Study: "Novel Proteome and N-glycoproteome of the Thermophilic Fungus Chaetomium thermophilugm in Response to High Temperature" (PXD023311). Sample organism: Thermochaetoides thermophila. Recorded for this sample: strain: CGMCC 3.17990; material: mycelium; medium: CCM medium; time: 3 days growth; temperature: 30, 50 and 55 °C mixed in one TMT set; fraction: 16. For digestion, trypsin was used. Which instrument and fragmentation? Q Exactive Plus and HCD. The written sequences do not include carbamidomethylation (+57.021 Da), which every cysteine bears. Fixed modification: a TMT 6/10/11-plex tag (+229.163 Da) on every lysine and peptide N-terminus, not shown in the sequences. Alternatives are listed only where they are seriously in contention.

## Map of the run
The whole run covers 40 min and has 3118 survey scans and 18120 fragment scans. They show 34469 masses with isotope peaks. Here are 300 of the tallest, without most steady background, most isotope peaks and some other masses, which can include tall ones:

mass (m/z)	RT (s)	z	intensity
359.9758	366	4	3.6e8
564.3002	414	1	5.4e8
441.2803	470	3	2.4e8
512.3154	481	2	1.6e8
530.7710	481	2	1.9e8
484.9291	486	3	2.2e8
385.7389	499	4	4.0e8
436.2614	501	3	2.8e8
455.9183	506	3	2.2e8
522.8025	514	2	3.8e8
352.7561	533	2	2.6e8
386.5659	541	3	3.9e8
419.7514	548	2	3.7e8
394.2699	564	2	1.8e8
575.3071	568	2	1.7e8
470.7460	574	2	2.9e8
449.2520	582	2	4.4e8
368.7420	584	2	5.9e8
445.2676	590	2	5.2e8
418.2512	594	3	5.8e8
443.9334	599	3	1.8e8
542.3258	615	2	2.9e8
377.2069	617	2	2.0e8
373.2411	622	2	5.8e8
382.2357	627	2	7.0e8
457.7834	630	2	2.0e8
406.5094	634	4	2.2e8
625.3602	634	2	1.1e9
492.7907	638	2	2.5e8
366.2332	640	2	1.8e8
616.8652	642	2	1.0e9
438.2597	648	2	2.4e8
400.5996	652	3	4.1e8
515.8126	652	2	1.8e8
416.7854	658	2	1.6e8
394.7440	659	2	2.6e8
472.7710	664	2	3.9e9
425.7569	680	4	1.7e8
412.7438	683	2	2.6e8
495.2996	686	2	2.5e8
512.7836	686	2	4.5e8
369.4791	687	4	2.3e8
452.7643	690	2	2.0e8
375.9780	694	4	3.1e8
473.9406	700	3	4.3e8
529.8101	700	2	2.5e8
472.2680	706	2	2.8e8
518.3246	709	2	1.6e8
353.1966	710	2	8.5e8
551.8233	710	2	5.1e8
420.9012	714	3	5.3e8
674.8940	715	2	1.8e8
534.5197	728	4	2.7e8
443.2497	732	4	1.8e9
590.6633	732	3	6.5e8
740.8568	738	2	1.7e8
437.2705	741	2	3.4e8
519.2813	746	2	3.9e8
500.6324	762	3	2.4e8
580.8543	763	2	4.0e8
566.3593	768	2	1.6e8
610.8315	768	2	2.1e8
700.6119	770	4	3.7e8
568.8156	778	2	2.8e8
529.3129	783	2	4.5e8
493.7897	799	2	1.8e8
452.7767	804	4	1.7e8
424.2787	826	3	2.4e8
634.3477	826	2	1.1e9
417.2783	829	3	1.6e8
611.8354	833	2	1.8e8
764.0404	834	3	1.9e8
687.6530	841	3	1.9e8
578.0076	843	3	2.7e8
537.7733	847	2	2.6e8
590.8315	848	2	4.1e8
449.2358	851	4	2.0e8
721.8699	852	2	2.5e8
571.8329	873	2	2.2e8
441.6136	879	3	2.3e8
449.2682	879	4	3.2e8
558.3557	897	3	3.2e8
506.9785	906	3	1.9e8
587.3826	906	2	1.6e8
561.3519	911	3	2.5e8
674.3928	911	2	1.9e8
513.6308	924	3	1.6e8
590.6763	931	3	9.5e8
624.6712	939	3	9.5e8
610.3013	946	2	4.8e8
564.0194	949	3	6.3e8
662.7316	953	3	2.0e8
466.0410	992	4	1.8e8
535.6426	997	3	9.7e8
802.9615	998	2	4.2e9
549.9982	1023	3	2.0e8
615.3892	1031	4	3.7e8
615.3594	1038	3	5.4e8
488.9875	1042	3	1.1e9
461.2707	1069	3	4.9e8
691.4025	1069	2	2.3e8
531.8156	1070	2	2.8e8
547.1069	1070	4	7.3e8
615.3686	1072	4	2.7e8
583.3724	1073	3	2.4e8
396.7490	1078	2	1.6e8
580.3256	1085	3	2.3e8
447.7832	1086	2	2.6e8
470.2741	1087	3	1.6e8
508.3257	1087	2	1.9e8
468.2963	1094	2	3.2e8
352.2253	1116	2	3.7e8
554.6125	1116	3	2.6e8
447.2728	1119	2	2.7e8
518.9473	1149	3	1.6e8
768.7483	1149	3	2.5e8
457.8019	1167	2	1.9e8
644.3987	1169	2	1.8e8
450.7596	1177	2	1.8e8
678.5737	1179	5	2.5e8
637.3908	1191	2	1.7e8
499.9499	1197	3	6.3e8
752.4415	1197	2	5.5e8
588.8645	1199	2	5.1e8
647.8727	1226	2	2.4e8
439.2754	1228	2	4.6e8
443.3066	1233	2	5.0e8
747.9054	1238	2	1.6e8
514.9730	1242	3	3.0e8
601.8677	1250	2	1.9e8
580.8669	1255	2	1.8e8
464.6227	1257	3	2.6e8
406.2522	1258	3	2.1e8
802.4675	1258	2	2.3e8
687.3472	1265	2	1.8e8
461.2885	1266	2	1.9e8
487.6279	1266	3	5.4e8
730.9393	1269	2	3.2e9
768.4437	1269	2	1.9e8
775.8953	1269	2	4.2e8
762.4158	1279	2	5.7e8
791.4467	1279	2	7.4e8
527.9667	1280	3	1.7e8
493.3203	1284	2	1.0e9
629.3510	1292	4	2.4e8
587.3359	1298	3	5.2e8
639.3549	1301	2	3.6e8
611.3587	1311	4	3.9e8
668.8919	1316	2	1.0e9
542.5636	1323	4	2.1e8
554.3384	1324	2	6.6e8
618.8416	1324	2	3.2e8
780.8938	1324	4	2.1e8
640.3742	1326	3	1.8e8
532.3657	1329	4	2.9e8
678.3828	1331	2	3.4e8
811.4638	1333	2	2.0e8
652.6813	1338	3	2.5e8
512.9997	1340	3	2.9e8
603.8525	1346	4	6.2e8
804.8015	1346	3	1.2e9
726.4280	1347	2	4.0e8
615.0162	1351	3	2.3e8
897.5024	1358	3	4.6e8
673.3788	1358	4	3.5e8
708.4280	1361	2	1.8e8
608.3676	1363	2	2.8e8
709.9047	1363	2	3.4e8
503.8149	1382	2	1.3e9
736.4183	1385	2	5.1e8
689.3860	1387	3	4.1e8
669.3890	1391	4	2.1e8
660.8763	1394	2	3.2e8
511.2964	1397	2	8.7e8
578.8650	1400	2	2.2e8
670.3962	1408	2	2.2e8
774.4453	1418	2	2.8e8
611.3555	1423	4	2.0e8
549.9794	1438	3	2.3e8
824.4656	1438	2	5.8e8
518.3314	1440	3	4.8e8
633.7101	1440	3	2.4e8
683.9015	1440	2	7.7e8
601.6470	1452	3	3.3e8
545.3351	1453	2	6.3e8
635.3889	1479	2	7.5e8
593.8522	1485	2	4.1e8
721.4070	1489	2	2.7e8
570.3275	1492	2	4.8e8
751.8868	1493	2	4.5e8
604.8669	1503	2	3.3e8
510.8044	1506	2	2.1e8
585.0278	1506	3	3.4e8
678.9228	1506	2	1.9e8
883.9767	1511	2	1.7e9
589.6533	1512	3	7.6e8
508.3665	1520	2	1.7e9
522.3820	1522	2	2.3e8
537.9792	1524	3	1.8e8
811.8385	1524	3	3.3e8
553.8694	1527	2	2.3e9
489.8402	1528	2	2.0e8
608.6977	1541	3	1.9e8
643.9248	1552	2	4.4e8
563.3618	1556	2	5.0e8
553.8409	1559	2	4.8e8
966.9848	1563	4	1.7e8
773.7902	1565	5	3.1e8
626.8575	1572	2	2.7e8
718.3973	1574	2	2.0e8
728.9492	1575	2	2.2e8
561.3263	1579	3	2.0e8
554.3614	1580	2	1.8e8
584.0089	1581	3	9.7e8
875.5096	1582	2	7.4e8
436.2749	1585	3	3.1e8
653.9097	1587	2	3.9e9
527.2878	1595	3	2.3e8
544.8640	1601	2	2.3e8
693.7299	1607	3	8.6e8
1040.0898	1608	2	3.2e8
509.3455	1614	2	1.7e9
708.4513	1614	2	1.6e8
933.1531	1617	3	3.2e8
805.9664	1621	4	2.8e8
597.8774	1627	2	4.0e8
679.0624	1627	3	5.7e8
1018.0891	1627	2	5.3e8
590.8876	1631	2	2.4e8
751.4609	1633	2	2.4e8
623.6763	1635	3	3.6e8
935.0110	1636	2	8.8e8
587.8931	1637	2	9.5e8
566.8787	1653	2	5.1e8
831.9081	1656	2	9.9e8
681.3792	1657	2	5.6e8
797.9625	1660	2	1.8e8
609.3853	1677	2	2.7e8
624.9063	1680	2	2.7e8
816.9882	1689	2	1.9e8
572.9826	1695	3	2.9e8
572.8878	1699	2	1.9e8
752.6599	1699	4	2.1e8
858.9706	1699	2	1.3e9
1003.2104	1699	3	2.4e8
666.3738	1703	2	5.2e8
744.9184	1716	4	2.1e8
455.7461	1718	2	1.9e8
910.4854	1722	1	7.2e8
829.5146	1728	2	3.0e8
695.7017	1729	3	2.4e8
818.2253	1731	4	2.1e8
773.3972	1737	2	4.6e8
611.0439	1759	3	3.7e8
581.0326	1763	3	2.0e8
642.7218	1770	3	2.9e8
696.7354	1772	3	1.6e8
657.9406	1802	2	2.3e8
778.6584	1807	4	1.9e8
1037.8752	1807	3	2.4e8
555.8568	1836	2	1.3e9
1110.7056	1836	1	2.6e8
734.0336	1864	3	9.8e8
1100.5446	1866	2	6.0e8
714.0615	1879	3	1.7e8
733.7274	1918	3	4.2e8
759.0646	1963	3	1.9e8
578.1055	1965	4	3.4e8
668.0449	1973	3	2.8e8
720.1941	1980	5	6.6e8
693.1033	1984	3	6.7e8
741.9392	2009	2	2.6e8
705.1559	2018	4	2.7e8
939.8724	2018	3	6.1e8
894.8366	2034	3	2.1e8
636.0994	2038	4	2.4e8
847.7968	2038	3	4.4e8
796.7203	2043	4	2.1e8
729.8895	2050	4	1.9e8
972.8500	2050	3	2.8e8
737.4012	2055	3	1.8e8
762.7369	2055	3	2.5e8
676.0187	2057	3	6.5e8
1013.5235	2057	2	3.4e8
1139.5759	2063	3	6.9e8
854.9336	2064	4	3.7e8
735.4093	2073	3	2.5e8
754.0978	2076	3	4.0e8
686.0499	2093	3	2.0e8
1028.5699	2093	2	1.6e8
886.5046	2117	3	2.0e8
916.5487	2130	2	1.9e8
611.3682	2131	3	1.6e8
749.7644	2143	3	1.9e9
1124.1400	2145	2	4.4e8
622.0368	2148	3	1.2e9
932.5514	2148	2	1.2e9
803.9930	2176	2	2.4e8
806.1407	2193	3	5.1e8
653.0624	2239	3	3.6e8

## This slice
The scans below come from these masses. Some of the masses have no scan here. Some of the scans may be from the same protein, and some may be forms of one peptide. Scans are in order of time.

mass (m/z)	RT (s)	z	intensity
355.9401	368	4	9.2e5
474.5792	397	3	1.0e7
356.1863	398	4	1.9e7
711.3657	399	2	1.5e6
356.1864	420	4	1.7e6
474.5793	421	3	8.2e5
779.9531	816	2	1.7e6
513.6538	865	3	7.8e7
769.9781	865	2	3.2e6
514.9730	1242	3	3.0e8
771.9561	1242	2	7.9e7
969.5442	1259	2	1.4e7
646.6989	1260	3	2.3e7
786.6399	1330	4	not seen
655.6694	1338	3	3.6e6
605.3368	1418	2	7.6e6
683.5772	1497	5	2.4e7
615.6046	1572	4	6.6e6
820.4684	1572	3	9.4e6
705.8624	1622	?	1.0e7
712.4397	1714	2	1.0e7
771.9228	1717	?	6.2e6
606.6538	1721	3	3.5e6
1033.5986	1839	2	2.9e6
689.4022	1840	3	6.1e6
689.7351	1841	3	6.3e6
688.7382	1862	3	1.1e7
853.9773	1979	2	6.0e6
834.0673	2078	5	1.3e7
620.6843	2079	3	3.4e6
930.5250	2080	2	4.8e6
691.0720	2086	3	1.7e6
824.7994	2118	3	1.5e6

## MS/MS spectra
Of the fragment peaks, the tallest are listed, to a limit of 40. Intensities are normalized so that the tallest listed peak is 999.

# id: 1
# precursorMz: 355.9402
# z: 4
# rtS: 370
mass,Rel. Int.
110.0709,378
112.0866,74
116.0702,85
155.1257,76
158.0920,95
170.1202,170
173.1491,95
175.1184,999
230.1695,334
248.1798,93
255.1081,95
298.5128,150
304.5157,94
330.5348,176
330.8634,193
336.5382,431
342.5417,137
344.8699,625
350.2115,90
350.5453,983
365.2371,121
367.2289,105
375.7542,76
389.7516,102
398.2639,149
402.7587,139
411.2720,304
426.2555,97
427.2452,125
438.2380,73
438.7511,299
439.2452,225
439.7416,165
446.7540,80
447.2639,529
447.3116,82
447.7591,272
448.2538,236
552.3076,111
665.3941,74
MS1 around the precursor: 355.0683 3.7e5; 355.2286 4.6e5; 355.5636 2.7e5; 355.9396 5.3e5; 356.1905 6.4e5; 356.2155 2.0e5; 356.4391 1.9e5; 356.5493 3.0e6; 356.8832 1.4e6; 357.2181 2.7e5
Suggested sequence: HGQLHMNAQR
Estimated confidence: 90%
Ion assignments: 175.1184 (y(1)) | 110.0709 (imm. H) | 230.1695 (intact tag) | 552.3076 (b(3)) | 367.2289 (b(1)) | 158.0920 (y(1)-NH3) | 665.3941 (b(4)) | 112.0866 (imm. R-NH3)

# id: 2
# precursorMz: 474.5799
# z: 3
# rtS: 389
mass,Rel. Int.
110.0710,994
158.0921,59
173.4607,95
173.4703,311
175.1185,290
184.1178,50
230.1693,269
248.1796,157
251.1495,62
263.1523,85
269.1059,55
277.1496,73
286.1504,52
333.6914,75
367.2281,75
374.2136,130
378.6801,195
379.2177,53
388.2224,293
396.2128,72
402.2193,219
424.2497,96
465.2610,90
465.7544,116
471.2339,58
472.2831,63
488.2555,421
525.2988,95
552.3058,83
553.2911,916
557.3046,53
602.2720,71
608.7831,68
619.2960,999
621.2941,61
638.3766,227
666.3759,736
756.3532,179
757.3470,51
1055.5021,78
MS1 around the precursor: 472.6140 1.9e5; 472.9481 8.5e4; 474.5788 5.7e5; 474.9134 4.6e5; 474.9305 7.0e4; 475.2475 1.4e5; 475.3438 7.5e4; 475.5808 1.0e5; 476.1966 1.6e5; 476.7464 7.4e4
Compared with scan 1, the neutral mass is about 0.99 Da heavier. Shared peaks include that scan's b(1) and y(1). Shifted by that mass: scan 1's b(3) to 553.2911, b(4) to 666.3759.
Suggested sequence: HGQ[Deamidated]LHMNAQR
Estimated confidence: 99%
Ion assignments: 619.2960 (y(5)) | 110.0710 (imm. H) | 553.2911 (b(3)) | 666.3759 (b(4)) | 488.2555 (y(4)) | 175.1185 (y(1)) | 230.1693 (intact tag) | 638.3766 (a(4)) | 402.2193 (b(5)++) | 378.6801 (y(6)++) | 756.3532 (y(6)) | 374.2136 (y(3)) | 424.2497 (b(2)) | 525.2988 (a(3)) | 1055.5021 (y(9)) | 333.6914 (b(4)++) | 367.2281 (b(1)) | 277.1496 (b(3)++) | 602.2720 (y(5)-NH3) | 251.1495 (int(LH)) | 158.0921 (y(1)-NH3) | 471.2339 (y(4)-NH3) | 269.1059 (int(HM)) | 286.1504 (y(2)-NH3) | 184.1178 (b(1)++)

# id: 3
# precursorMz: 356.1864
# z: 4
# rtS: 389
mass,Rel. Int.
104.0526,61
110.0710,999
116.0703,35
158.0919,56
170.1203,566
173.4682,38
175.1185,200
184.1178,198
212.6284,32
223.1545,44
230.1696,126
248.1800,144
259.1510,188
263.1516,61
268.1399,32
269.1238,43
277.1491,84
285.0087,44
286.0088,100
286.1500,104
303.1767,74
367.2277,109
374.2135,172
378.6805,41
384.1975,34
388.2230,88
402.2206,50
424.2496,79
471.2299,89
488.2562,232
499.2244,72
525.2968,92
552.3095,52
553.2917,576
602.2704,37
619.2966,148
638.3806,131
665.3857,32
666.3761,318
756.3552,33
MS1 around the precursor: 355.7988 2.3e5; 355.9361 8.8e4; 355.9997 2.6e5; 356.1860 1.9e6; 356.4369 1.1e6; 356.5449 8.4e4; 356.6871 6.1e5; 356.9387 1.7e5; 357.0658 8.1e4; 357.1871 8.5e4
Same neutral mass as scan 2, at another charge and at about the same time. Recurring here: scan 2's b(4), b(5)++, y(1), y(3), y(4), y(5), y(6) and y(6)++.
Suggested sequence: HGQ[Deamidated]LHMNAQR
Estimated confidence: 99%
Ion assignments: 110.0710 (imm. H) | 553.2917 (b(3)) | 666.3761 (b(4)) | 488.2562 (y(4)) | 175.1185 (y(1)) | 184.1178 (b(1)++) | 374.2135 (y(3)) | 619.2966 (y(5)) | 638.3806 (a(4)) | 230.1696 (intact tag) | 367.2277 (b(1)) | 286.1500 (y(2)-NH3) | 525.2968 (a(3)) | 471.2299 (y(4)-NH3) | 277.1491 (b(3)++) | 424.2496 (b(2)) | 303.1767 (y(2)) | 104.0526 (imm. M) | 158.0919 (y(1)-NH3) | 402.2206 (b(5)++) | 378.6805 (y(6)++) | 602.2704 (y(5)-NH3) | 756.3552 (y(6)) | 212.6284 (b(2)++)

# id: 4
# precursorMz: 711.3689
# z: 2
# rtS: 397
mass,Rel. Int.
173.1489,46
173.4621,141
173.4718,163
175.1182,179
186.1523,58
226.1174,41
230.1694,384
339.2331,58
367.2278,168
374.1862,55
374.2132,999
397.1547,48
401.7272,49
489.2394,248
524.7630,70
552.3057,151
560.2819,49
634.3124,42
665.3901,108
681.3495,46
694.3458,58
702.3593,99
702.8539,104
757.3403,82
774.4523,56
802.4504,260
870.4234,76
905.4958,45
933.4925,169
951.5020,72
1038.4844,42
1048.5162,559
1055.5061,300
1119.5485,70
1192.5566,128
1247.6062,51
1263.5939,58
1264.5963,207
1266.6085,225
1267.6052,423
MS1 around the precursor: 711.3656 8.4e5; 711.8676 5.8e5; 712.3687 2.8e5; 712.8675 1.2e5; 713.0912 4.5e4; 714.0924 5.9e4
Same neutral mass as scan 2, at another charge and at about the same time. A modification may sit on another residue here, which would move the fragments between the two sites. The peaks in common include scan 2's b(1), y(1), y(3) and y(9).
Suggested sequence: HGQLHMN[Deamidated]AQR
Estimated confidence: 99%
Ion assignments: 374.2132 (y(3)) | 1048.5162 (b(7)) | 230.1694 (intact tag) | 1055.5061 (y(9)) | 802.4504 (b(5)) | 489.2394 (y(4)) | 175.1182 (y(1)) | 933.4925 (b(6)) | 367.2278 (b(1)) | 552.3057 (b(3)) | 665.3901 (b(4)) | 702.8539 (precursor-NH3++) | 702.3593 (precursor-H2O++) | 757.3403 (y(6)) | 870.4234 (y(7)) | 524.7630 (b(7)++) | 1119.5485 (b(8)) | 339.2331 (a(1)) | 774.4523 (a(5)) | 1247.6062 (b(9)) | 560.2819 (b(8)++) | 401.7272 (b(5)++) | 905.4958 (a(6)) | 1038.4844 (y(9)-NH3)

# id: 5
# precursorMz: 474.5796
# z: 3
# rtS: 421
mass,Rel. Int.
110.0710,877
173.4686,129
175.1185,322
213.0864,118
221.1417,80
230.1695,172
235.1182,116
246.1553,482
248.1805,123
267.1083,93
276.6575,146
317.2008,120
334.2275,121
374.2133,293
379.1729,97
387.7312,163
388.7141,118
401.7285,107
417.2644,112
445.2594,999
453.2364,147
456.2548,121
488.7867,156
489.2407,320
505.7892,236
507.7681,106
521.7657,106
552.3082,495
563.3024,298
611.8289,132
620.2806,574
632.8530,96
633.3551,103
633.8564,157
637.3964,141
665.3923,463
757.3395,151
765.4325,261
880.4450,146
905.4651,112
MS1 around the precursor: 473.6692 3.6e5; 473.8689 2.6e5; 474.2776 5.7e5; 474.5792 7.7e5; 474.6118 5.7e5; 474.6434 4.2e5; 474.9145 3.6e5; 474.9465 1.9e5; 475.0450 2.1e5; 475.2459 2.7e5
The same neutral mass as scan 4, at another charge and at about the same time. The peaks in common include that scan's b(3), b(4), b(5)++, y(1), y(3), y(4) and y(6).
Suggested sequence: HGQLHMN[Deamidated]AQR
Estimated confidence: 95%
Ion assignments: 110.0710 (imm. H) | 620.2806 (y(5)) | 552.3082 (b(3)) | 665.3923 (b(4)) | 175.1185 (y(1)) | 489.2407 (y(4)) | 374.2133 (y(3)) | 230.1695 (intact tag) | 757.3395 (y(6)) | 276.6575 (b(3)++) | 637.3964 (a(4)) | 401.7285 (b(5)++) | 379.1729 (y(6)++)

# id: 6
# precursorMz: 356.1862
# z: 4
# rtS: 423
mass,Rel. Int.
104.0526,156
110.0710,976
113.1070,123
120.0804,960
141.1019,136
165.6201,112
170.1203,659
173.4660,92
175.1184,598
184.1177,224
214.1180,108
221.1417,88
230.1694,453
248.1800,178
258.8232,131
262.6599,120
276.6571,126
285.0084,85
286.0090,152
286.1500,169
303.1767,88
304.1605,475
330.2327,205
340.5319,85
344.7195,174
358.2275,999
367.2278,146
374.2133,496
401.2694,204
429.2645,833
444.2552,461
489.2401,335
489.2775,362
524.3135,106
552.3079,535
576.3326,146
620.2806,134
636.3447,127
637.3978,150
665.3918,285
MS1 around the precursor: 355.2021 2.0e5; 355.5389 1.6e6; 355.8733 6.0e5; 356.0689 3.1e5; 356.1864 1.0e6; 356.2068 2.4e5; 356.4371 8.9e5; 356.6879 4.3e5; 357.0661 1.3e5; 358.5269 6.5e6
The same precursor as scan 3. A modification may sit on another residue here, which would move the fragments between the two sites. The peaks in common include scan 3's b(1), b(1)++, y(1), y(2) and y(3).
Suggested sequence: HGQLHMN[Deamidated]AQR
Estimated confidence: 99%
Ion assignments: 110.0710 (imm. H) | 175.1184 (y(1)) | 552.3079 (b(3)) | 374.2133 (y(3)) | 230.1694 (intact tag) | 489.2401 (y(4)) | 665.3918 (b(4)) | 184.1177 (b(1)++) | 286.1500 (y(2)-NH3) | 104.0526 (imm. M) | 637.3978 (a(4)) | 367.2278 (b(1)) | 620.2806 (y(5)) | 276.6571 (b(3)++) | 524.3135 (a(3)) | 303.1767 (y(2))

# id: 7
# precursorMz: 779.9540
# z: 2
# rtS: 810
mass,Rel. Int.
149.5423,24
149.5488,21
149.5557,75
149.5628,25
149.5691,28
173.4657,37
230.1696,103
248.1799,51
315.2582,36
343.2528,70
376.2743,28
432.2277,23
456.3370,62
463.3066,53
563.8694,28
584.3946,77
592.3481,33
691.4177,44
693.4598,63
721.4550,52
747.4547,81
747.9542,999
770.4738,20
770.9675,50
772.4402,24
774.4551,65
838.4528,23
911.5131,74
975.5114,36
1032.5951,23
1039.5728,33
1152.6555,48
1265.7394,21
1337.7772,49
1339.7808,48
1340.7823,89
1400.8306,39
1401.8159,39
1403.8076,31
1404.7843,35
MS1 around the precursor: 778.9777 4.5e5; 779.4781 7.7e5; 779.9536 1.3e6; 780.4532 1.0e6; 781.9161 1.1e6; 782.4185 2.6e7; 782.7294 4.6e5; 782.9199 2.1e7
Suggested sequence: ILQHM[Oxidation]VESK
Estimated confidence: 99%
Ion assignments: 747.9542 (precursor-CH4SO++) | 230.1696 (intact tag) | 584.3946 (b(3)) | 911.5131 (y(6)-CH4SO) | 343.2528 (b(1)) | 774.4551 (y(5)-CH4SO) | 693.4598 (a(4)) | 456.3370 (b(2)) | 463.3066 (y(2)) | 721.4550 (b(4)) | 1152.6555 (y(8)-CH4SO) | 691.4177 (y(4)) | 315.2582 (a(1)) | 975.5114 (y(6)) | 1039.5728 (y(7)-CH4SO) | 592.3481 (y(3)) | 376.2743 (y(1)) | 1032.5951 (b(7)-CH4SO) | 838.4528 (y(5))

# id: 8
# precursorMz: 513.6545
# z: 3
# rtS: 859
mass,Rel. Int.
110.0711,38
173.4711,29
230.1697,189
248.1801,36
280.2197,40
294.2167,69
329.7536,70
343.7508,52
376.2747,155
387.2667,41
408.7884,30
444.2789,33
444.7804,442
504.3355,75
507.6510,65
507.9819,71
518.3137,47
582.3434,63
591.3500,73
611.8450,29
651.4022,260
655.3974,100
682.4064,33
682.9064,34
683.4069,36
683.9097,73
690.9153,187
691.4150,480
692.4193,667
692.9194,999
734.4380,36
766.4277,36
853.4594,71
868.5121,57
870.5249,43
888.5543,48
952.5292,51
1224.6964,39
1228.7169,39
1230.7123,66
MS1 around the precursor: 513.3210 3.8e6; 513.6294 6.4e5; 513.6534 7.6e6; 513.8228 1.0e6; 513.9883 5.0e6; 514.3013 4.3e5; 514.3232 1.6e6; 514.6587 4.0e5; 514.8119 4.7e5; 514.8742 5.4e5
Suggested sequence: KVSDFQK
Estimated confidence: 99%
Ion assignments: 444.7804 (b(4)++) | 651.4022 (y(3)) | 230.1697 (intact tag) | 376.2747 (y(1)) | 504.3355 (y(2)) | 507.9819 (precursor-NH3+++) | 853.4594 (y(5)) | 294.2167 (b(1)++) | 507.6510 (precursor-H2O+++) | 582.3434 (b(6)++) | 343.7508 (b(2)++) | 952.5292 (y(6)) | 888.5543 (b(4)) | 518.3137 (b(5)++) | 387.2667 (b(3)++) | 766.4277 (y(4))

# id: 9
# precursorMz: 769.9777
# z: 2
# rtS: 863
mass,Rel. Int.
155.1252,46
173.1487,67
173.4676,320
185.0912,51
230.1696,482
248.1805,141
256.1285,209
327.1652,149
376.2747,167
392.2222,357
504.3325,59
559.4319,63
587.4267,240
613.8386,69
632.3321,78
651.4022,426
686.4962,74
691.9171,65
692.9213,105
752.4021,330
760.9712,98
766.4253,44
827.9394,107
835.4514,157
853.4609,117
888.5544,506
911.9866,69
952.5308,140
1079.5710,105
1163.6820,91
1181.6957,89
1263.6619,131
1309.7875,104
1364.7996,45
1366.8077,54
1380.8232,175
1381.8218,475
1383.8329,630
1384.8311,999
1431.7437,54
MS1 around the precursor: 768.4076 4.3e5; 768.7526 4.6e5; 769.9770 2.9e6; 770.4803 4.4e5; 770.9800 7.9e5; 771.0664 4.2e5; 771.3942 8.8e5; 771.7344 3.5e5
The same neutral mass as scan 8, at another charge and at about the same time. The peaks in common include scan 8's b(4), y(1), y(2), y(3), y(4), y(5) and y(6).
Suggested sequence: KVSDFQK
Estimated confidence: 99%
Ion assignments: 888.5544 (b(4)) | 230.1696 (intact tag) | 651.4022 (y(3)) | 587.4267 (b(1)) | 376.2747 (y(1)) | 835.4514 (y(5)-H2O) | 952.5308 (y(6)) | 853.4609 (y(5)) | 760.9712 (precursor-H2O++) | 1163.6820 (b(6)) | 686.4962 (b(2)) | 559.4319 (a(1)) | 504.3325 (y(2)) | 766.4253 (y(4))

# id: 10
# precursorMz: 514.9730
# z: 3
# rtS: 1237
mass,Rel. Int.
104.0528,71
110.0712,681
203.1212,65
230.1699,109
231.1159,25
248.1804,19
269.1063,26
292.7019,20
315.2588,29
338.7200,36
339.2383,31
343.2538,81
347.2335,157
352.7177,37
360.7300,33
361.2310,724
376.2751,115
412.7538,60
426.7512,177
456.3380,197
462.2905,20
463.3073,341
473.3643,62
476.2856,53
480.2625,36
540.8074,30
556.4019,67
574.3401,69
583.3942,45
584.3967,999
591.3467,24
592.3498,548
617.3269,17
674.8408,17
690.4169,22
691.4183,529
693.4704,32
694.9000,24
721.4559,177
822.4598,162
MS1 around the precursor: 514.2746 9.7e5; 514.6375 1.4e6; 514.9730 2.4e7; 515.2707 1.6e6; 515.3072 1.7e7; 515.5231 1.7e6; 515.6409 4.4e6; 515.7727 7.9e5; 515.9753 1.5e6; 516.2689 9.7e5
Against scan 7, the neutral mass is about 16.00 Da lighter. The peaks in common include that scan's b(1), b(2), b(3), b(4), y(1), y(2), y(3) and y(4). Shifted by that mass: scan 7's y(5) to 822.4598.
Suggested sequence: ILQHMVESK
Estimated confidence: 99%
Ion assignments: 584.3967 (b(3)) | 361.2310 (b(4)++) | 110.0712 (imm. H) | 592.3498 (y(3)) | 691.4183 (y(4)) | 463.3073 (y(2)) | 456.3380 (b(2)) | 721.4559 (b(4)) | 426.7512 (b(5)++) | 822.4598 (y(5)) | 376.2751 (y(1)) | 230.1699 (intact tag) | 343.2538 (b(1)) | 104.0528 (imm. M) | 574.3401 (y(3)-H2O) | 556.4019 (a(3)) | 203.1212 (int(MV-CO)) | 476.2856 (b(6)++) | 352.7177 (b(4)-NH3++) | 480.2625 (y(6)++) | 540.8074 (b(7)++) | 315.2588 (a(1)) | 269.1063 (int(HM)) | 231.1159 (int(MV))

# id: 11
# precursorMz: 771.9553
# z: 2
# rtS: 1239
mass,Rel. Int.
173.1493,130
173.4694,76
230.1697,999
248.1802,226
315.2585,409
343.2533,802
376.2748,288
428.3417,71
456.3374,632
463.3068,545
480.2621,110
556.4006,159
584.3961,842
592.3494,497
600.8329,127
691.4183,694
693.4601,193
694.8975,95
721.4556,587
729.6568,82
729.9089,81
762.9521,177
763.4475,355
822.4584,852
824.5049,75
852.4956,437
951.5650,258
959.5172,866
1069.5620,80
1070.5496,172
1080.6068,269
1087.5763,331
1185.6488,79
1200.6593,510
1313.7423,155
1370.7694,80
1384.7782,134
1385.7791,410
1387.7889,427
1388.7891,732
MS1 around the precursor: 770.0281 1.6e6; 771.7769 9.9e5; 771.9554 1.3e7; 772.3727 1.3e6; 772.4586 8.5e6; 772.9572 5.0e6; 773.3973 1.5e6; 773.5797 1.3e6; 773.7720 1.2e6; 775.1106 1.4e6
Same neutral mass as scan 10, at another charge and at about the same time. The peaks in common include that scan's b(3), b(4), y(1), y(2), y(3), y(4), y(5) and y(6)++.
Suggested sequence: ILQHMVESK
Estimated confidence: 99%
Ion assignments: 230.1697 (intact tag) | 959.5172 (y(6)) | 822.4584 (y(5)) | 584.3961 (b(3)) | 343.2533 (b(1)) | 691.4183 (y(4)) | 456.3374 (b(2)) | 721.4556 (b(4)) | 463.3068 (y(2)) | 1200.6593 (y(8)) | 592.3494 (y(3)) | 852.4956 (b(5)) | 315.2585 (a(1)) | 763.4475 (precursor-NH3++) | 1087.5763 (y(7)) | 376.2748 (y(1)) | 1080.6068 (b(7)) | 951.5650 (b(6)) | 693.4601 (a(4)) | 762.9521 (precursor-H2O++) | 1070.5496 (y(7)-NH3) | 556.4006 (a(3)) | 600.8329 (y(8)++) | 480.2621 (y(6)++) | 1069.5620 (y(7)-H2O) | 824.5049 (a(5)) | 428.3417 (a(2))

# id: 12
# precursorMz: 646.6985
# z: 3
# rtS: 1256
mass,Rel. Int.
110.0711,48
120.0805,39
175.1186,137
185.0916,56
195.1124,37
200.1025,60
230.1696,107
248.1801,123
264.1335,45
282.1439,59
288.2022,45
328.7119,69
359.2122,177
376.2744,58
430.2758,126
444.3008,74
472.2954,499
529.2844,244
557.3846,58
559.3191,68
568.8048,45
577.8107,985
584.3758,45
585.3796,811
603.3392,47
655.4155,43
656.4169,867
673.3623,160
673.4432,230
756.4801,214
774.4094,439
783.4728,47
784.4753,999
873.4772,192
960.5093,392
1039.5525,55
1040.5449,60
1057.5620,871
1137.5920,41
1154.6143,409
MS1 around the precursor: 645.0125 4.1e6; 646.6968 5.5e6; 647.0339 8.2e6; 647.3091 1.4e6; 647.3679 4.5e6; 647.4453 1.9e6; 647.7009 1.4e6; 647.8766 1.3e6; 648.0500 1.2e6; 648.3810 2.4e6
Suggested sequence: EIIAQPPSVTNEAAIR
Estimated confidence: 99%
Ion assignments: 784.4753 (b(5)) | 577.8107 (y(11)++) | 1057.5620 (y(10)) | 656.4169 (b(4)) | 585.3796 (b(3)) | 472.2954 (b(2)) | 774.4094 (y(7)) | 1154.6143 (y(11)) | 960.5093 (y(9)) | 529.2844 (y(10)++) | 756.4801 (a(5)) | 873.4772 (y(8)) | 359.2122 (b(1)) | 673.3623 (y(6)) | 175.1186 (y(1)) | 430.2758 (y(4)) | 230.1696 (intact tag) | 444.3008 (a(2)) | 559.3191 (y(5)) | 200.1025 (int(AQ)) | 1040.5449 (y(10)-NH3) | 282.1439 (int(PPS)) | 557.3846 (a(3)) | 185.0916 (int(PS)) | 1039.5525 (y(10)-H2O) | 264.1335 (int(PPS-H2O)) | 568.8048 (y(11)-H2O++) | 288.2022 (y(2)) | 1137.5920 (y(11)-NH3) | 195.1124 (int(PP))

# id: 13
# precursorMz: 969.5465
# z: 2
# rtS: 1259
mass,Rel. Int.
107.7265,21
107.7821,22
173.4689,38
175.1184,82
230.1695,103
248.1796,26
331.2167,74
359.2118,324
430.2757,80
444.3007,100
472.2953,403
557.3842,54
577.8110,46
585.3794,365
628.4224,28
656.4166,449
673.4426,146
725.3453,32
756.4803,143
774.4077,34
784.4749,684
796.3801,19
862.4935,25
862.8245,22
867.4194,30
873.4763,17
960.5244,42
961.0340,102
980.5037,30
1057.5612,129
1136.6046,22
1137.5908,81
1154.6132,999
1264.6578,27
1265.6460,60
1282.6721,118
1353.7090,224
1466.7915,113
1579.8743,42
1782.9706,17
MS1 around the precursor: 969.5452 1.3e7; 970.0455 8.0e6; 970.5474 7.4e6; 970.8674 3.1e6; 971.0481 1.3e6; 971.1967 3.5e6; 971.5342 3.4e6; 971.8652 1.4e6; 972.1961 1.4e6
Same neutral mass as scan 12, in a different charge state and at about the same time. The peaks in common include that scan's b(5), y(1), y(4), y(7), y(8), y(10), y(11) and y(11)++.
Suggested sequence: EIIAQPPSVTNEAAIR
Estimated confidence: 99%
Ion assignments: 1154.6132 (y(11)) | 784.4749 (b(5)) | 656.4166 (b(4)) | 472.2953 (b(2)) | 585.3794 (b(3)) | 359.2118 (b(1)) | 1353.7090 (y(13)) | 756.4803 (a(5)) | 1057.5612 (y(10)) | 1282.6721 (y(12)) | 1466.7915 (y(14)) | 230.1695 (intact tag) | 961.0340 (precursor-NH3++) | 444.3007 (a(2)) | 175.1184 (y(1)) | 1137.5908 (y(11)-NH3) | 430.2757 (y(4)) | 331.2167 (a(1)) | 1265.6460 (y(12)-NH3) | 557.3842 (a(3)) | 577.8110 (y(11)++) | 774.4077 (y(7)) | 628.4224 (a(4)) | 1264.6578 (y(12)-H2O) | 1136.6046 (y(11)-H2O) | 873.4763 (y(8))

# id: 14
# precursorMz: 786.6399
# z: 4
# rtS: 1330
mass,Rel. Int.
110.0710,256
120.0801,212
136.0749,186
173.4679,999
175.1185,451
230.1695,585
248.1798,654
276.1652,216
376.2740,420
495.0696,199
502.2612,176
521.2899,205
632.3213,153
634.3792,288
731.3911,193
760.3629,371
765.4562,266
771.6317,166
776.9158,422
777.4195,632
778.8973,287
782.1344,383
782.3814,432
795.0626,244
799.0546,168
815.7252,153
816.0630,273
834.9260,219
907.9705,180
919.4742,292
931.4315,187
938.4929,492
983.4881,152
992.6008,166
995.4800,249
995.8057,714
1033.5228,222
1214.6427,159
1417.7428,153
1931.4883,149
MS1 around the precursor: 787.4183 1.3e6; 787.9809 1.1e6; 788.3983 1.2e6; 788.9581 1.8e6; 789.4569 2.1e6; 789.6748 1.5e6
Suggested sequence: no peptide assigned

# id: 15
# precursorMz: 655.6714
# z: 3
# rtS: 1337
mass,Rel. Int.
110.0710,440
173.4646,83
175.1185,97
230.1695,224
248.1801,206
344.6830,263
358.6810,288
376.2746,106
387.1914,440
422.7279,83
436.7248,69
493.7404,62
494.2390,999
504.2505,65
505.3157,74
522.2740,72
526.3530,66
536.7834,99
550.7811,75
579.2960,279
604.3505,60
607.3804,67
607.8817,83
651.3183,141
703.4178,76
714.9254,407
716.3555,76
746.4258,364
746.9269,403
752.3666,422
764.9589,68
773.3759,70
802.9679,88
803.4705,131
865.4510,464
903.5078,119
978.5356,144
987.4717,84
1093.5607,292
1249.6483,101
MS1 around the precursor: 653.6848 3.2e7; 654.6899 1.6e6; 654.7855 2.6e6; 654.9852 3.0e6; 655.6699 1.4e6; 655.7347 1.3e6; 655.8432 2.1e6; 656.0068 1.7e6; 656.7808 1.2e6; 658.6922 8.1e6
Suggested sequence: YEGHGVDILTFNQSR
Estimated confidence: 99%
Ion assignments: 494.2390 (b(7)++) | 865.4510 (y(7)) | 110.0710 (imm. H) | 387.1914 (b(5)++) | 752.3666 (y(6)) | 1093.5607 (y(9)) | 358.6810 (b(4)++) | 579.2960 (b(3)) | 230.1695 (intact tag) | 978.5356 (y(8)) | 651.3183 (y(5)) | 1249.6483 (y(11)) | 175.1185 (y(1)) | 987.4717 (b(7)) | 716.3555 (b(4)) | 550.7811 (b(8)++) | 522.2740 (b(2)) | 773.3759 (b(5)) | 436.7248 (b(6)++) | 504.2505 (y(4))

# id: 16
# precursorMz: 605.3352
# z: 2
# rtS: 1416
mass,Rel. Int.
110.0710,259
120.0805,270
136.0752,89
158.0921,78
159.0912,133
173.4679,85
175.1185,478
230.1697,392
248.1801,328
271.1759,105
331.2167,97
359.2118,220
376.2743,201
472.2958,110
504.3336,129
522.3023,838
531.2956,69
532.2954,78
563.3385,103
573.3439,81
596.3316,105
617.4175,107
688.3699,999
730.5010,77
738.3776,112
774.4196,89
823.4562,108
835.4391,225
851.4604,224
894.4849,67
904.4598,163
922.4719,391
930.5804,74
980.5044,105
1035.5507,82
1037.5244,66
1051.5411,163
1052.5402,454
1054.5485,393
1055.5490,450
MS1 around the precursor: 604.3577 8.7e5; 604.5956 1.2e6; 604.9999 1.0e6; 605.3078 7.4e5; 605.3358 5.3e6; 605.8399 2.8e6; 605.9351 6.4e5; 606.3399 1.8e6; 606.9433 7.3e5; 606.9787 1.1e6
Suggested sequence: EITDFSLR
Estimated confidence: 99%
Ion assignments: 688.3699 (b(4)) | 522.3023 (y(4)) | 175.1185 (y(1)) | 230.1697 (intact tag) | 922.4719 (b(6)) | 120.0805 (imm. F) | 835.4391 (b(5)) | 851.4604 (y(7)) | 359.2118 (b(1)) | 904.4598 (b(6)-H2O) | 738.3776 (y(6)) | 472.2958 (b(2)) | 596.3316 (precursor-H2O++) | 271.1759 (y(2)-NH3) | 331.2167 (a(1)) | 1035.5507 (b(7)) | 573.3439 (b(3)) | 158.0921 (y(1)-NH3)

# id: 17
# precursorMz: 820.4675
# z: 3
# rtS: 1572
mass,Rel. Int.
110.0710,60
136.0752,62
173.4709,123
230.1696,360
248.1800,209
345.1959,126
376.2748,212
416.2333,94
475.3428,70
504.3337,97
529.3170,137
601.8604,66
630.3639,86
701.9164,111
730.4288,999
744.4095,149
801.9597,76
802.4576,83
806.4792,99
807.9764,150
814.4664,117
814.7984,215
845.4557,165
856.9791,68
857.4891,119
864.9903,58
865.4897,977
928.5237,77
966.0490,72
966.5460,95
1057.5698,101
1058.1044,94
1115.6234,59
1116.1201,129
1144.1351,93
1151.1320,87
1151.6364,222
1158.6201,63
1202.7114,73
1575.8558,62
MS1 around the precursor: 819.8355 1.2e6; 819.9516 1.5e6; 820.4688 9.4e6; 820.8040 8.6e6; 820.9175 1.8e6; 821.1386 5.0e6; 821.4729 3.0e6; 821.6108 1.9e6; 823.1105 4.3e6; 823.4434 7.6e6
Suggested sequence: N[Deamidated]ALTNLAETVKDPEQK
Estimated confidence: 99%
Ion assignments: 730.4288 (y(4)) | 865.4897 (b(12)++) | 230.1696 (intact tag) | 814.7984 (precursor-NH3+++) | 376.2748 (y(1)) | 845.4557 (y(5)) | 807.9764 (b(11)++) | 744.4095 (b(5)) | 529.3170 (b(3)) | 345.1959 (b(1)) | 857.4891 (b(6)) | 814.4664 (precursor-H2O+++) | 701.9164 (y(8)++) | 1057.5698 (b(8)) | 504.3337 (y(2)) | 966.5460 (y(13)++ isotope) | 1058.1044 (y(15)++) | 416.2333 (b(2)) | 630.3639 (b(4)) | 802.4576 (y(10)++ isotope) | 928.5237 (b(7)) | 801.9597 (y(10)++) | 1202.7114 (y(6)) | 966.0490 (y(13)++) | 856.9791 (b(12)-NH3++) | 601.8604 (y(6)++) | 1158.6201 (b(9))

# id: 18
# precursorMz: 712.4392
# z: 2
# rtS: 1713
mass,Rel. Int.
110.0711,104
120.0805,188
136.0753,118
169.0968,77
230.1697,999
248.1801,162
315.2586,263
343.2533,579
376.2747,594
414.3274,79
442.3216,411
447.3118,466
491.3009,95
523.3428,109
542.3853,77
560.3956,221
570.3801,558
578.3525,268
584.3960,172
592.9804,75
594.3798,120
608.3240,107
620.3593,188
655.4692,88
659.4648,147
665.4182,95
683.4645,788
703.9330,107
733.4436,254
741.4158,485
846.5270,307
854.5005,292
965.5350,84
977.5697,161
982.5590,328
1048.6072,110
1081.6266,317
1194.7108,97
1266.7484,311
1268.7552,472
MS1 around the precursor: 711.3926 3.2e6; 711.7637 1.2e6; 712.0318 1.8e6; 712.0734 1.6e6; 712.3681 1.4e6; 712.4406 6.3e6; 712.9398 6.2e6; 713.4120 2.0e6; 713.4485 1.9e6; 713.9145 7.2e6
Suggested sequence: LVQLYMAK
Estimated confidence: 99%
Ion assignments: 230.1697 (intact tag) | 683.4645 (b(4)) | 376.2747 (y(1)) | 343.2533 (b(1)) | 570.3801 (b(3)) | 741.4158 (y(4)) | 447.3118 (y(2)) | 442.3216 (b(2)) | 982.5590 (y(6)) | 1081.6266 (y(7)) | 846.5270 (b(5)) | 854.5005 (y(5)) | 578.3525 (y(3)) | 315.2586 (a(1)) | 977.5697 (b(6)) | 136.0753 (imm. Y) | 1048.6072 (b(7)) | 703.9330 (precursor-NH3++) | 655.4692 (a(4)) | 965.5350 (y(6)-NH3) | 414.3274 (a(2)) | 542.3853 (a(3))

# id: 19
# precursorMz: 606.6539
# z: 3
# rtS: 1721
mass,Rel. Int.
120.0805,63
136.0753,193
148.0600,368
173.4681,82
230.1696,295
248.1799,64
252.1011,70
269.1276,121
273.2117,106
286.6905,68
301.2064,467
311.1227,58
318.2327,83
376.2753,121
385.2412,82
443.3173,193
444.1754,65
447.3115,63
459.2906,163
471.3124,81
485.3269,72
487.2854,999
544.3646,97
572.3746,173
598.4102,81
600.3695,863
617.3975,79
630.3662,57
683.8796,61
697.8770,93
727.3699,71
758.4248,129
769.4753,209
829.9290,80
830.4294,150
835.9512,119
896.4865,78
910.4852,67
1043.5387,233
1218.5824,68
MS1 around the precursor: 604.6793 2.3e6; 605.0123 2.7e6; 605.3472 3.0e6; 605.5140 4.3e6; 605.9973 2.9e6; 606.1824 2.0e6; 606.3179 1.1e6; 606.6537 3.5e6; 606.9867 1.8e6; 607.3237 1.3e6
Suggested sequence: not identified

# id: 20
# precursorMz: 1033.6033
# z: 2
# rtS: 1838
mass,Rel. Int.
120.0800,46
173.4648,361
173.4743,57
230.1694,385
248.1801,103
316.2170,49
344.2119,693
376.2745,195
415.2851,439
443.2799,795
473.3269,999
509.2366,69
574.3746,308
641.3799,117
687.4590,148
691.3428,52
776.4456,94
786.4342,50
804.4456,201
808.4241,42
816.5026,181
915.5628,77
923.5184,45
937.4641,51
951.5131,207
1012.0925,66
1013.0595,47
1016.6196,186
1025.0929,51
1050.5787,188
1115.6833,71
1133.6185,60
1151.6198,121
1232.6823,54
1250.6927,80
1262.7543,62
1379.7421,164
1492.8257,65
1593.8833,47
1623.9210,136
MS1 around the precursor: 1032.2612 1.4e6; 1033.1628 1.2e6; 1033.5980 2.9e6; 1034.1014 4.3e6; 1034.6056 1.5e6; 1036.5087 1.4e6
Suggested sequence: NVPTYFVTVEITPK
Estimated confidence: 99%
Ion assignments: 473.3269 (y(2)) | 443.2799 (b(2)) | 344.2119 (b(1)) | 415.2851 (a(2)) | 230.1694 (intact tag) | 574.3746 (y(3)) | 951.5131 (b(6)) | 804.4456 (b(5)) | 376.2745 (y(1)) | 1050.5787 (b(7)) | 1016.6196 (y(7)) | 816.5026 (y(5)) | 1379.7421 (b(10)) | 687.4590 (y(4)) | 1623.9210 (y(12)) | 1151.6198 (b(8)) | 641.3799 (b(4)) | 776.4456 (a(5)) | 1250.6927 (b(9)) | 915.5628 (y(6)) | 1115.6833 (y(8)) | 509.2366 (int(PTYF)) | 1492.8257 (b(11)) | 1262.7543 (y(9)) | 1133.6185 (b(8)-H2O) | 1232.6823 (b(9)-H2O) | 1025.0929 (precursor-NH3++) | 786.4342 (b(5)-H2O) | 316.2170 (a(1)) | 1593.8833 (b(12)) | 120.0800 (imm. F) | 923.5184 (a(6))

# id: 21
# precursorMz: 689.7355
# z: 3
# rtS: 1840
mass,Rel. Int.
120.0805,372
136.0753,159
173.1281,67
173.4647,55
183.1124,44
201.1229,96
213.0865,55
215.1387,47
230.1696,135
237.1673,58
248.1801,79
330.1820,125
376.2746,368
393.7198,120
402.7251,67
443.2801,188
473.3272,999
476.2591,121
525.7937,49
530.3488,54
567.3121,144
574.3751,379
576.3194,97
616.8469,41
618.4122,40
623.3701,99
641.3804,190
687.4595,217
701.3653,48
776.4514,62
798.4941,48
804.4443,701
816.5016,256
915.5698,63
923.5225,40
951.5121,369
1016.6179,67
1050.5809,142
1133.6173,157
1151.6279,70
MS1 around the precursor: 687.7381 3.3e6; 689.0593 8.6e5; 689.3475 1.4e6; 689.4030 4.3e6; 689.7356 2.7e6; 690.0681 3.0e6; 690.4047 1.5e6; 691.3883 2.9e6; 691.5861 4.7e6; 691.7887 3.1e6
Suggested sequence: NVPTYFVTVEITPK picked at isotope +1
Estimated confidence: 99%
Ion assignments: 473.3272 (y(2)) | 804.4443 (b(5)) | 574.3751 (y(3)) | 120.0805 (imm. F) | 951.5121 (b(6)) | 376.2746 (y(1)) | 816.5016 (y(5)) | 687.4595 (y(4)) | 641.3804 (b(4)) | 443.2801 (b(2)) | 136.0753 (imm. Y) | 1133.6173 (b(8)-H2O) | 1050.5809 (b(7)) | 230.1696 (intact tag) | 623.3701 (b(4)-H2O) | 201.1229 (int(VT)) | 1151.6279 (b(8)) | 1016.6179 (y(7)) | 173.1281 (int(VT-CO)) | 915.5698 (y(6)) | 776.4514 (a(5)) | 237.1673 (y(2)++) | 798.4941 (y(5)-H2O) | 215.1387 (int(IT)) | 183.1124 (int(VT-H2O)) | 923.5225 (a(6))

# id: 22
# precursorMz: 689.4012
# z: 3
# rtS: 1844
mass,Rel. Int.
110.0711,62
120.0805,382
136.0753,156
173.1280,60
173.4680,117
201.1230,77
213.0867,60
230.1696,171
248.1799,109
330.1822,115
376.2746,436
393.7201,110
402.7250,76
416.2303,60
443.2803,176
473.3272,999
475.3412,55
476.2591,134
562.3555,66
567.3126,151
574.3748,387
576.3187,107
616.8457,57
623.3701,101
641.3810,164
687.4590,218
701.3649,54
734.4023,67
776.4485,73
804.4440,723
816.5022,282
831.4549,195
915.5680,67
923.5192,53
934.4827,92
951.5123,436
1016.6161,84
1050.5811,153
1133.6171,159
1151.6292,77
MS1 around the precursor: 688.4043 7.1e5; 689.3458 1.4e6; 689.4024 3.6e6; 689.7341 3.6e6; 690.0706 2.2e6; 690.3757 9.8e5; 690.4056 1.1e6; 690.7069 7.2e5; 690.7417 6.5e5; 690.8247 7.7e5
Same neutral mass as scan 20, in a different charge state and at about the same time. The peaks in common include that scan's b(8), y(1), y(2), y(3), y(4), y(5), y(6) and y(7).
Suggested sequence: NVPTYFVTVEITPK
Estimated confidence: 99%
Ion assignments: 473.3272 (y(2)) | 804.4440 (b(5)) | 951.5123 (b(6)) | 376.2746 (y(1)) | 574.3748 (y(3)) | 120.0805 (imm. F) | 816.5022 (y(5)) | 687.4590 (y(4)) | 443.2803 (b(2)) | 230.1696 (intact tag) | 641.3810 (b(4)) | 1133.6171 (b(8)-H2O) | 136.0753 (imm. Y) | 1050.5811 (b(7)) | 623.3701 (b(4)-H2O) | 934.4827 (b(6)-NH3) | 1016.6161 (y(7)) | 201.1230 (int(VT)) | 1151.6292 (b(8)) | 776.4485 (a(5)) | 915.5680 (y(6)) | 173.1280 (int(VT-CO)) | 923.5192 (a(6))

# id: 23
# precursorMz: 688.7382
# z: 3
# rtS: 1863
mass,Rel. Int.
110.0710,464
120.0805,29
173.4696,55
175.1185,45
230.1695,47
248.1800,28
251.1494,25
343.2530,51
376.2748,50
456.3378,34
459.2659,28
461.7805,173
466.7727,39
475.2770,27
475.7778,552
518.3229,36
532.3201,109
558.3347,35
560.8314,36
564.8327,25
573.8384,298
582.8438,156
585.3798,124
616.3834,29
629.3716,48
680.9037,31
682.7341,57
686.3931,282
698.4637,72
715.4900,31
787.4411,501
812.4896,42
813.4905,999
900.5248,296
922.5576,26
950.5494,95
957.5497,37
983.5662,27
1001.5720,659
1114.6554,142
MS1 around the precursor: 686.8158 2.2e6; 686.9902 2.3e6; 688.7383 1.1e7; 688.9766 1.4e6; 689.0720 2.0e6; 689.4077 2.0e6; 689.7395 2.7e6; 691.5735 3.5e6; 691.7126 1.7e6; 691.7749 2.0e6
Suggested sequence: IIELDHLTITGAVNLGR
Estimated confidence: 99%
Ion assignments: 813.4905 (b(5)) | 1001.5720 (y(10)) | 475.7778 (b(6)++) | 787.4411 (y(8)) | 110.0710 (imm. H) | 573.8384 (b(8)-H2O++) | 900.5248 (y(9)) | 686.3931 (y(7)) | 582.8438 (b(8)++) | 1114.6554 (y(11)) | 585.3798 (b(3)) | 532.3201 (b(7)++) | 950.5494 (b(6)) | 698.4637 (b(4)) | 682.7341 (precursor-H2O+++) | 343.2530 (b(1)) | 629.3716 (y(6)) | 230.1695 (intact tag) | 175.1185 (y(1)) | 466.7727 (b(6)-H2O++) | 558.3347 (y(5)) | 456.3378 (b(2)) | 680.9037 (b(10)-H2O++) | 459.2659 (y(4)) | 983.5662 (y(10)-H2O) | 922.5576 (a(6)) | 251.1494 (int(HL))

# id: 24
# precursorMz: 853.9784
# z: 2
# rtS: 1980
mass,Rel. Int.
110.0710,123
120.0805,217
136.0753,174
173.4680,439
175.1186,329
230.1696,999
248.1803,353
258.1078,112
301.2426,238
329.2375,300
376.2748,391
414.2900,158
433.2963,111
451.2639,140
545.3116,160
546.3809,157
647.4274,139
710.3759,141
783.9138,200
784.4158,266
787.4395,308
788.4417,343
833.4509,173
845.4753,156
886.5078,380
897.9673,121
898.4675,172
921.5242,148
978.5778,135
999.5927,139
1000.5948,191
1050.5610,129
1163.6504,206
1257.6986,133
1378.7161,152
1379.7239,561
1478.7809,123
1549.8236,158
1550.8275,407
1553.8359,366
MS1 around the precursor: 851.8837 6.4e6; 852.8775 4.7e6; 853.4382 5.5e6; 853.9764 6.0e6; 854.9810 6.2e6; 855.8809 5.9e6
Suggested sequence: VSELEVIQELYR
Estimated confidence: 99%
Ion assignments: 230.1696 (intact tag) | 886.5078 (b(6)) | 175.1186 (y(1)) | 787.4395 (b(5)) | 329.2375 (b(1)) | 301.2426 (a(1)) | 136.0753 (imm. Y) | 545.3116 (b(3)) | 1378.7161 (y(11)) | 451.2639 (y(3)) | 999.5927 (b(7))

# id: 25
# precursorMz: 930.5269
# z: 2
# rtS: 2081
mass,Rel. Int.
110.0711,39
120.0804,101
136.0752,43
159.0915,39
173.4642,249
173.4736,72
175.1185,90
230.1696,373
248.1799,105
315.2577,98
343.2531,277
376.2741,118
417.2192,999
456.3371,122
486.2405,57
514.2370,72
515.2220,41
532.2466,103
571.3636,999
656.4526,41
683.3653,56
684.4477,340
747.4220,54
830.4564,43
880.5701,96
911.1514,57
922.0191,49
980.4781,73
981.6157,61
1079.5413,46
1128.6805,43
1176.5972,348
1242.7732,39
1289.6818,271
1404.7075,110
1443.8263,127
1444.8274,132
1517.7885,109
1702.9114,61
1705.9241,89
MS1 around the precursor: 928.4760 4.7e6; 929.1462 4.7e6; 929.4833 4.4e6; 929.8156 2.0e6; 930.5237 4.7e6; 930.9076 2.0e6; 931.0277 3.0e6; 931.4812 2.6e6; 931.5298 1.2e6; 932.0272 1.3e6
Suggested sequence: LLDLPVTFLSN[Deamidated]GQGR
Estimated confidence: 99%
Ion assignments: 417.2192 (y(4)) | 571.3636 (b(3)) | 230.1696 (intact tag) | 1176.5972 (y(11)) | 684.4477 (b(4)) | 343.2531 (b(1)) | 1289.6818 (y(12)) | 1444.8274 (b(11) isotope) | 1443.8263 (b(11)) | 456.3371 (b(2)) | 1404.7075 (y(13)) | 1517.7885 (y(14)) | 532.2466 (y(5)) | 120.0804 (imm. F) | 315.2577 (a(1)) | 880.5701 (b(6)) | 175.1185 (y(1)) | 980.4781 (y(9)) | 981.6157 (b(7)) | 1079.5413 (y(10)) | 1128.6805 (b(8)) | 656.4526 (a(4)) | 515.2220 (y(5)-NH3)

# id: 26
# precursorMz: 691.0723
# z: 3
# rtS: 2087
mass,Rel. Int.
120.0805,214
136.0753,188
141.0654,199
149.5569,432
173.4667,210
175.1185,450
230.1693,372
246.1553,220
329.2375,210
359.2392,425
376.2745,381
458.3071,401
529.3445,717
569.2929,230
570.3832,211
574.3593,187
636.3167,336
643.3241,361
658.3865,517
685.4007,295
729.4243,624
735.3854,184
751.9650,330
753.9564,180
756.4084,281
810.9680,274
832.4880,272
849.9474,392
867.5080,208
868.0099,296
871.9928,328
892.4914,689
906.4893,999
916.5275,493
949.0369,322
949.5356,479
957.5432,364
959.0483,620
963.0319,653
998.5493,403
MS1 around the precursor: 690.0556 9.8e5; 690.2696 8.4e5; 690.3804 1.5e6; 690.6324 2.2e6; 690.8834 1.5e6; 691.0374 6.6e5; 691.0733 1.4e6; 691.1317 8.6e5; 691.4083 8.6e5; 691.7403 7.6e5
Suggested sequence: none found

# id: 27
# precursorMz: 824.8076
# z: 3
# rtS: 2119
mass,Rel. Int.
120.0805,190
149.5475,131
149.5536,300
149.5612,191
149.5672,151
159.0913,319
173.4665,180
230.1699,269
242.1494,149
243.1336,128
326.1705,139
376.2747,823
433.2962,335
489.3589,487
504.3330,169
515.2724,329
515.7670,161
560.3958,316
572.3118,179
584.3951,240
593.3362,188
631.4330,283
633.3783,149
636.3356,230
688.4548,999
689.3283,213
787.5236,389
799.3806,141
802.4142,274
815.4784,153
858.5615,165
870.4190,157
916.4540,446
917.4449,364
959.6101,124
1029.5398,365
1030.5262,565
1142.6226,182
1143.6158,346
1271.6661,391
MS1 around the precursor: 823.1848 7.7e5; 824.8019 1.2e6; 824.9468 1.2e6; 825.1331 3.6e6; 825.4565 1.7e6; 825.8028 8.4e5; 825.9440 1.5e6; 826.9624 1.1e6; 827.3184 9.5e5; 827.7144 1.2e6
Suggested sequence: AGESDIN[Deamidated]ILQLETAVGAAIK
Estimated confidence: 45%
Other possibilities: AGESDINILQ[Deamidated]LETAVGAAIK (25%); AGESDINILQLETAVGAAIK picked at isotope +1 (20%)
Ion assignments for the leading candidate: 688.4548 (y(5)) | 376.2747 (y(1)) | 1030.5262 (b(8)) | 489.3589 (y(2)) | 1271.6661 (b(10)) | 787.5236 (y(6)) | 917.4449 (b(7)) | 1143.6158 (b(9)) | 560.3958 (y(3)) | 631.4330 (y(4)) | 802.4142 (b(6)) | 230.1699 (intact tag) | 689.3283 (b(5)) | 858.5615 (y(7)) | 242.1494 (int(LQ)) | 243.1336 (int(LE)) | 959.6101 (y(8))

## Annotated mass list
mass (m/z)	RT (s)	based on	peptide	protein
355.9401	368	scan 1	HGQLHMNAQR	UTP--glucose-1-phosphate uridylyltransferase (G0SBJ0)
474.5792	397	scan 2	HGQ[Deamidated]LHMNAQR	UTP--glucose-1-phosphate uridylyltransferase (G0SBJ0)
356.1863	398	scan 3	HGQ[Deamidated]LHMNAQR	UTP--glucose-1-phosphate uridylyltransferase (G0SBJ0)
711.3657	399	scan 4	HGQLHMN[Deamidated]AQR	UTP--glucose-1-phosphate uridylyltransferase (G0SBJ0)
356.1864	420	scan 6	HGQLHMN[Deamidated]AQR	UTP--glucose-1-phosphate uridylyltransferase (G0SBJ0)
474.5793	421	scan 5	HGQLHMN[Deamidated]AQR	UTP--glucose-1-phosphate uridylyltransferase (G0SBJ0)
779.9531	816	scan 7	ILQHM[Oxidation]VESK	UTP--glucose-1-phosphate uridylyltransferase (G0SBJ0)
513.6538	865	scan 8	KVSDFQK	UTP--glucose-1-phosphate uridylyltransferase (G0SBJ0)
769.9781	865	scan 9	KVSDFQK	UTP--glucose-1-phosphate uridylyltransferase (G0SBJ0)
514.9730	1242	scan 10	ILQHMVESK	UTP--glucose-1-phosphate uridylyltransferase (G0SBJ0)
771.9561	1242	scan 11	ILQHMVESK	UTP--glucose-1-phosphate uridylyltransferase (G0SBJ0)
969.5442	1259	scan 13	EIIAQPPSVTNEAAIR	PCI domain-containing protein (G0RY95)
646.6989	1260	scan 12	EIIAQPPSVTNEAAIR	PCI domain-containing protein (G0RY95)
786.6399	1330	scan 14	unassigned	-
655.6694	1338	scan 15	YEGHGVDILTFNQSR	UTP--glucose-1-phosphate uridylyltransferase (G0SBJ0)
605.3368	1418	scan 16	EITDFSLR	Putative ABC transporter protein (G0S4B1)
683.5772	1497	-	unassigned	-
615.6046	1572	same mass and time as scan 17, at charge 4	N[Deamidated]ALTNLAETVKDPEQK	UTP--glucose-1-phosphate uridylyltransferase (G0SBJ0)
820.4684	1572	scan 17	N[Deamidated]ALTNLAETVKDPEQK	UTP--glucose-1-phosphate uridylyltransferase (G0SBJ0)
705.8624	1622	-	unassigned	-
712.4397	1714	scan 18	LVQLYMAK	PCI domain-containing protein (G0RY95)
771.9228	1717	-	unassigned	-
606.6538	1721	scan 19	unassigned	-
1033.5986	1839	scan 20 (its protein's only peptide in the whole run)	NVPTYFVTVEITPK	Signal peptidase complex subunit 2 (G0S091) (rests on one peptide)
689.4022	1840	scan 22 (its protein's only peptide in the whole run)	NVPTYFVTVEITPK	Signal peptidase complex subunit 2 (G0S091) (rests on one peptide)
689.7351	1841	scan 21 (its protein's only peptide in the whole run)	NVPTYFVTVEITPK picked at isotope +1	Signal peptidase complex subunit 2 (G0S091) (rests on one peptide)
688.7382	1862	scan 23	IIELDHLTITGAVNLGR	UTP--glucose-1-phosphate uridylyltransferase (G0SBJ0)
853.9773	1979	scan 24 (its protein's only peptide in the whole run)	VSELEVIQELYR	Putative GATA zinc finger protein (G0S3V6) (rests on one peptide)
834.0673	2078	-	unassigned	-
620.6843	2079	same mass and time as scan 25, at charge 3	LLDLPVTFLSN[Deamidated]GQGR	Putative ABC transporter protein (G0S4B1)
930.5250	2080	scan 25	LLDLPVTFLSN[Deamidated]GQGR	Putative ABC transporter protein (G0S4B1)
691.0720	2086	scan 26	unassigned	-
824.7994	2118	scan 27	AGESDIN[Deamidated]ILQLETAVGAAIK (modification uncertain)	UTP--glucose-1-phosphate uridylyltransferase (G0SBJ0)

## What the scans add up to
- Scans 1, 2, 3, 4, 5, 6, 7, 8, 9, 10, 11, 15, 17, 23 and 27: 7 peptides of UTP--glucose-1-phosphate uridylyltransferase (CTHT_0053750, G0SBJ0, Chaetomium thermophilum). These scans cover residues 131-146, 274-288, 356-364, 453-472, 508-517, 532-538 and 546-562 of its 602 residues.
- Scans 12, 13 and 18: 2 peptides of PCI domain-containing protein (CTHT_0005900, G0RY95, Chaetomium thermophilum). These scans cover residues 29-44 and 133-140 of its 423 residues.
- Scans 16 and 25: 2 peptides of Putative ABC transporter protein (CTHT_0039540, G0S4B1, Chaetomium thermophilum). These scans cover residues 148-155 and 193-207 of its 671 residues.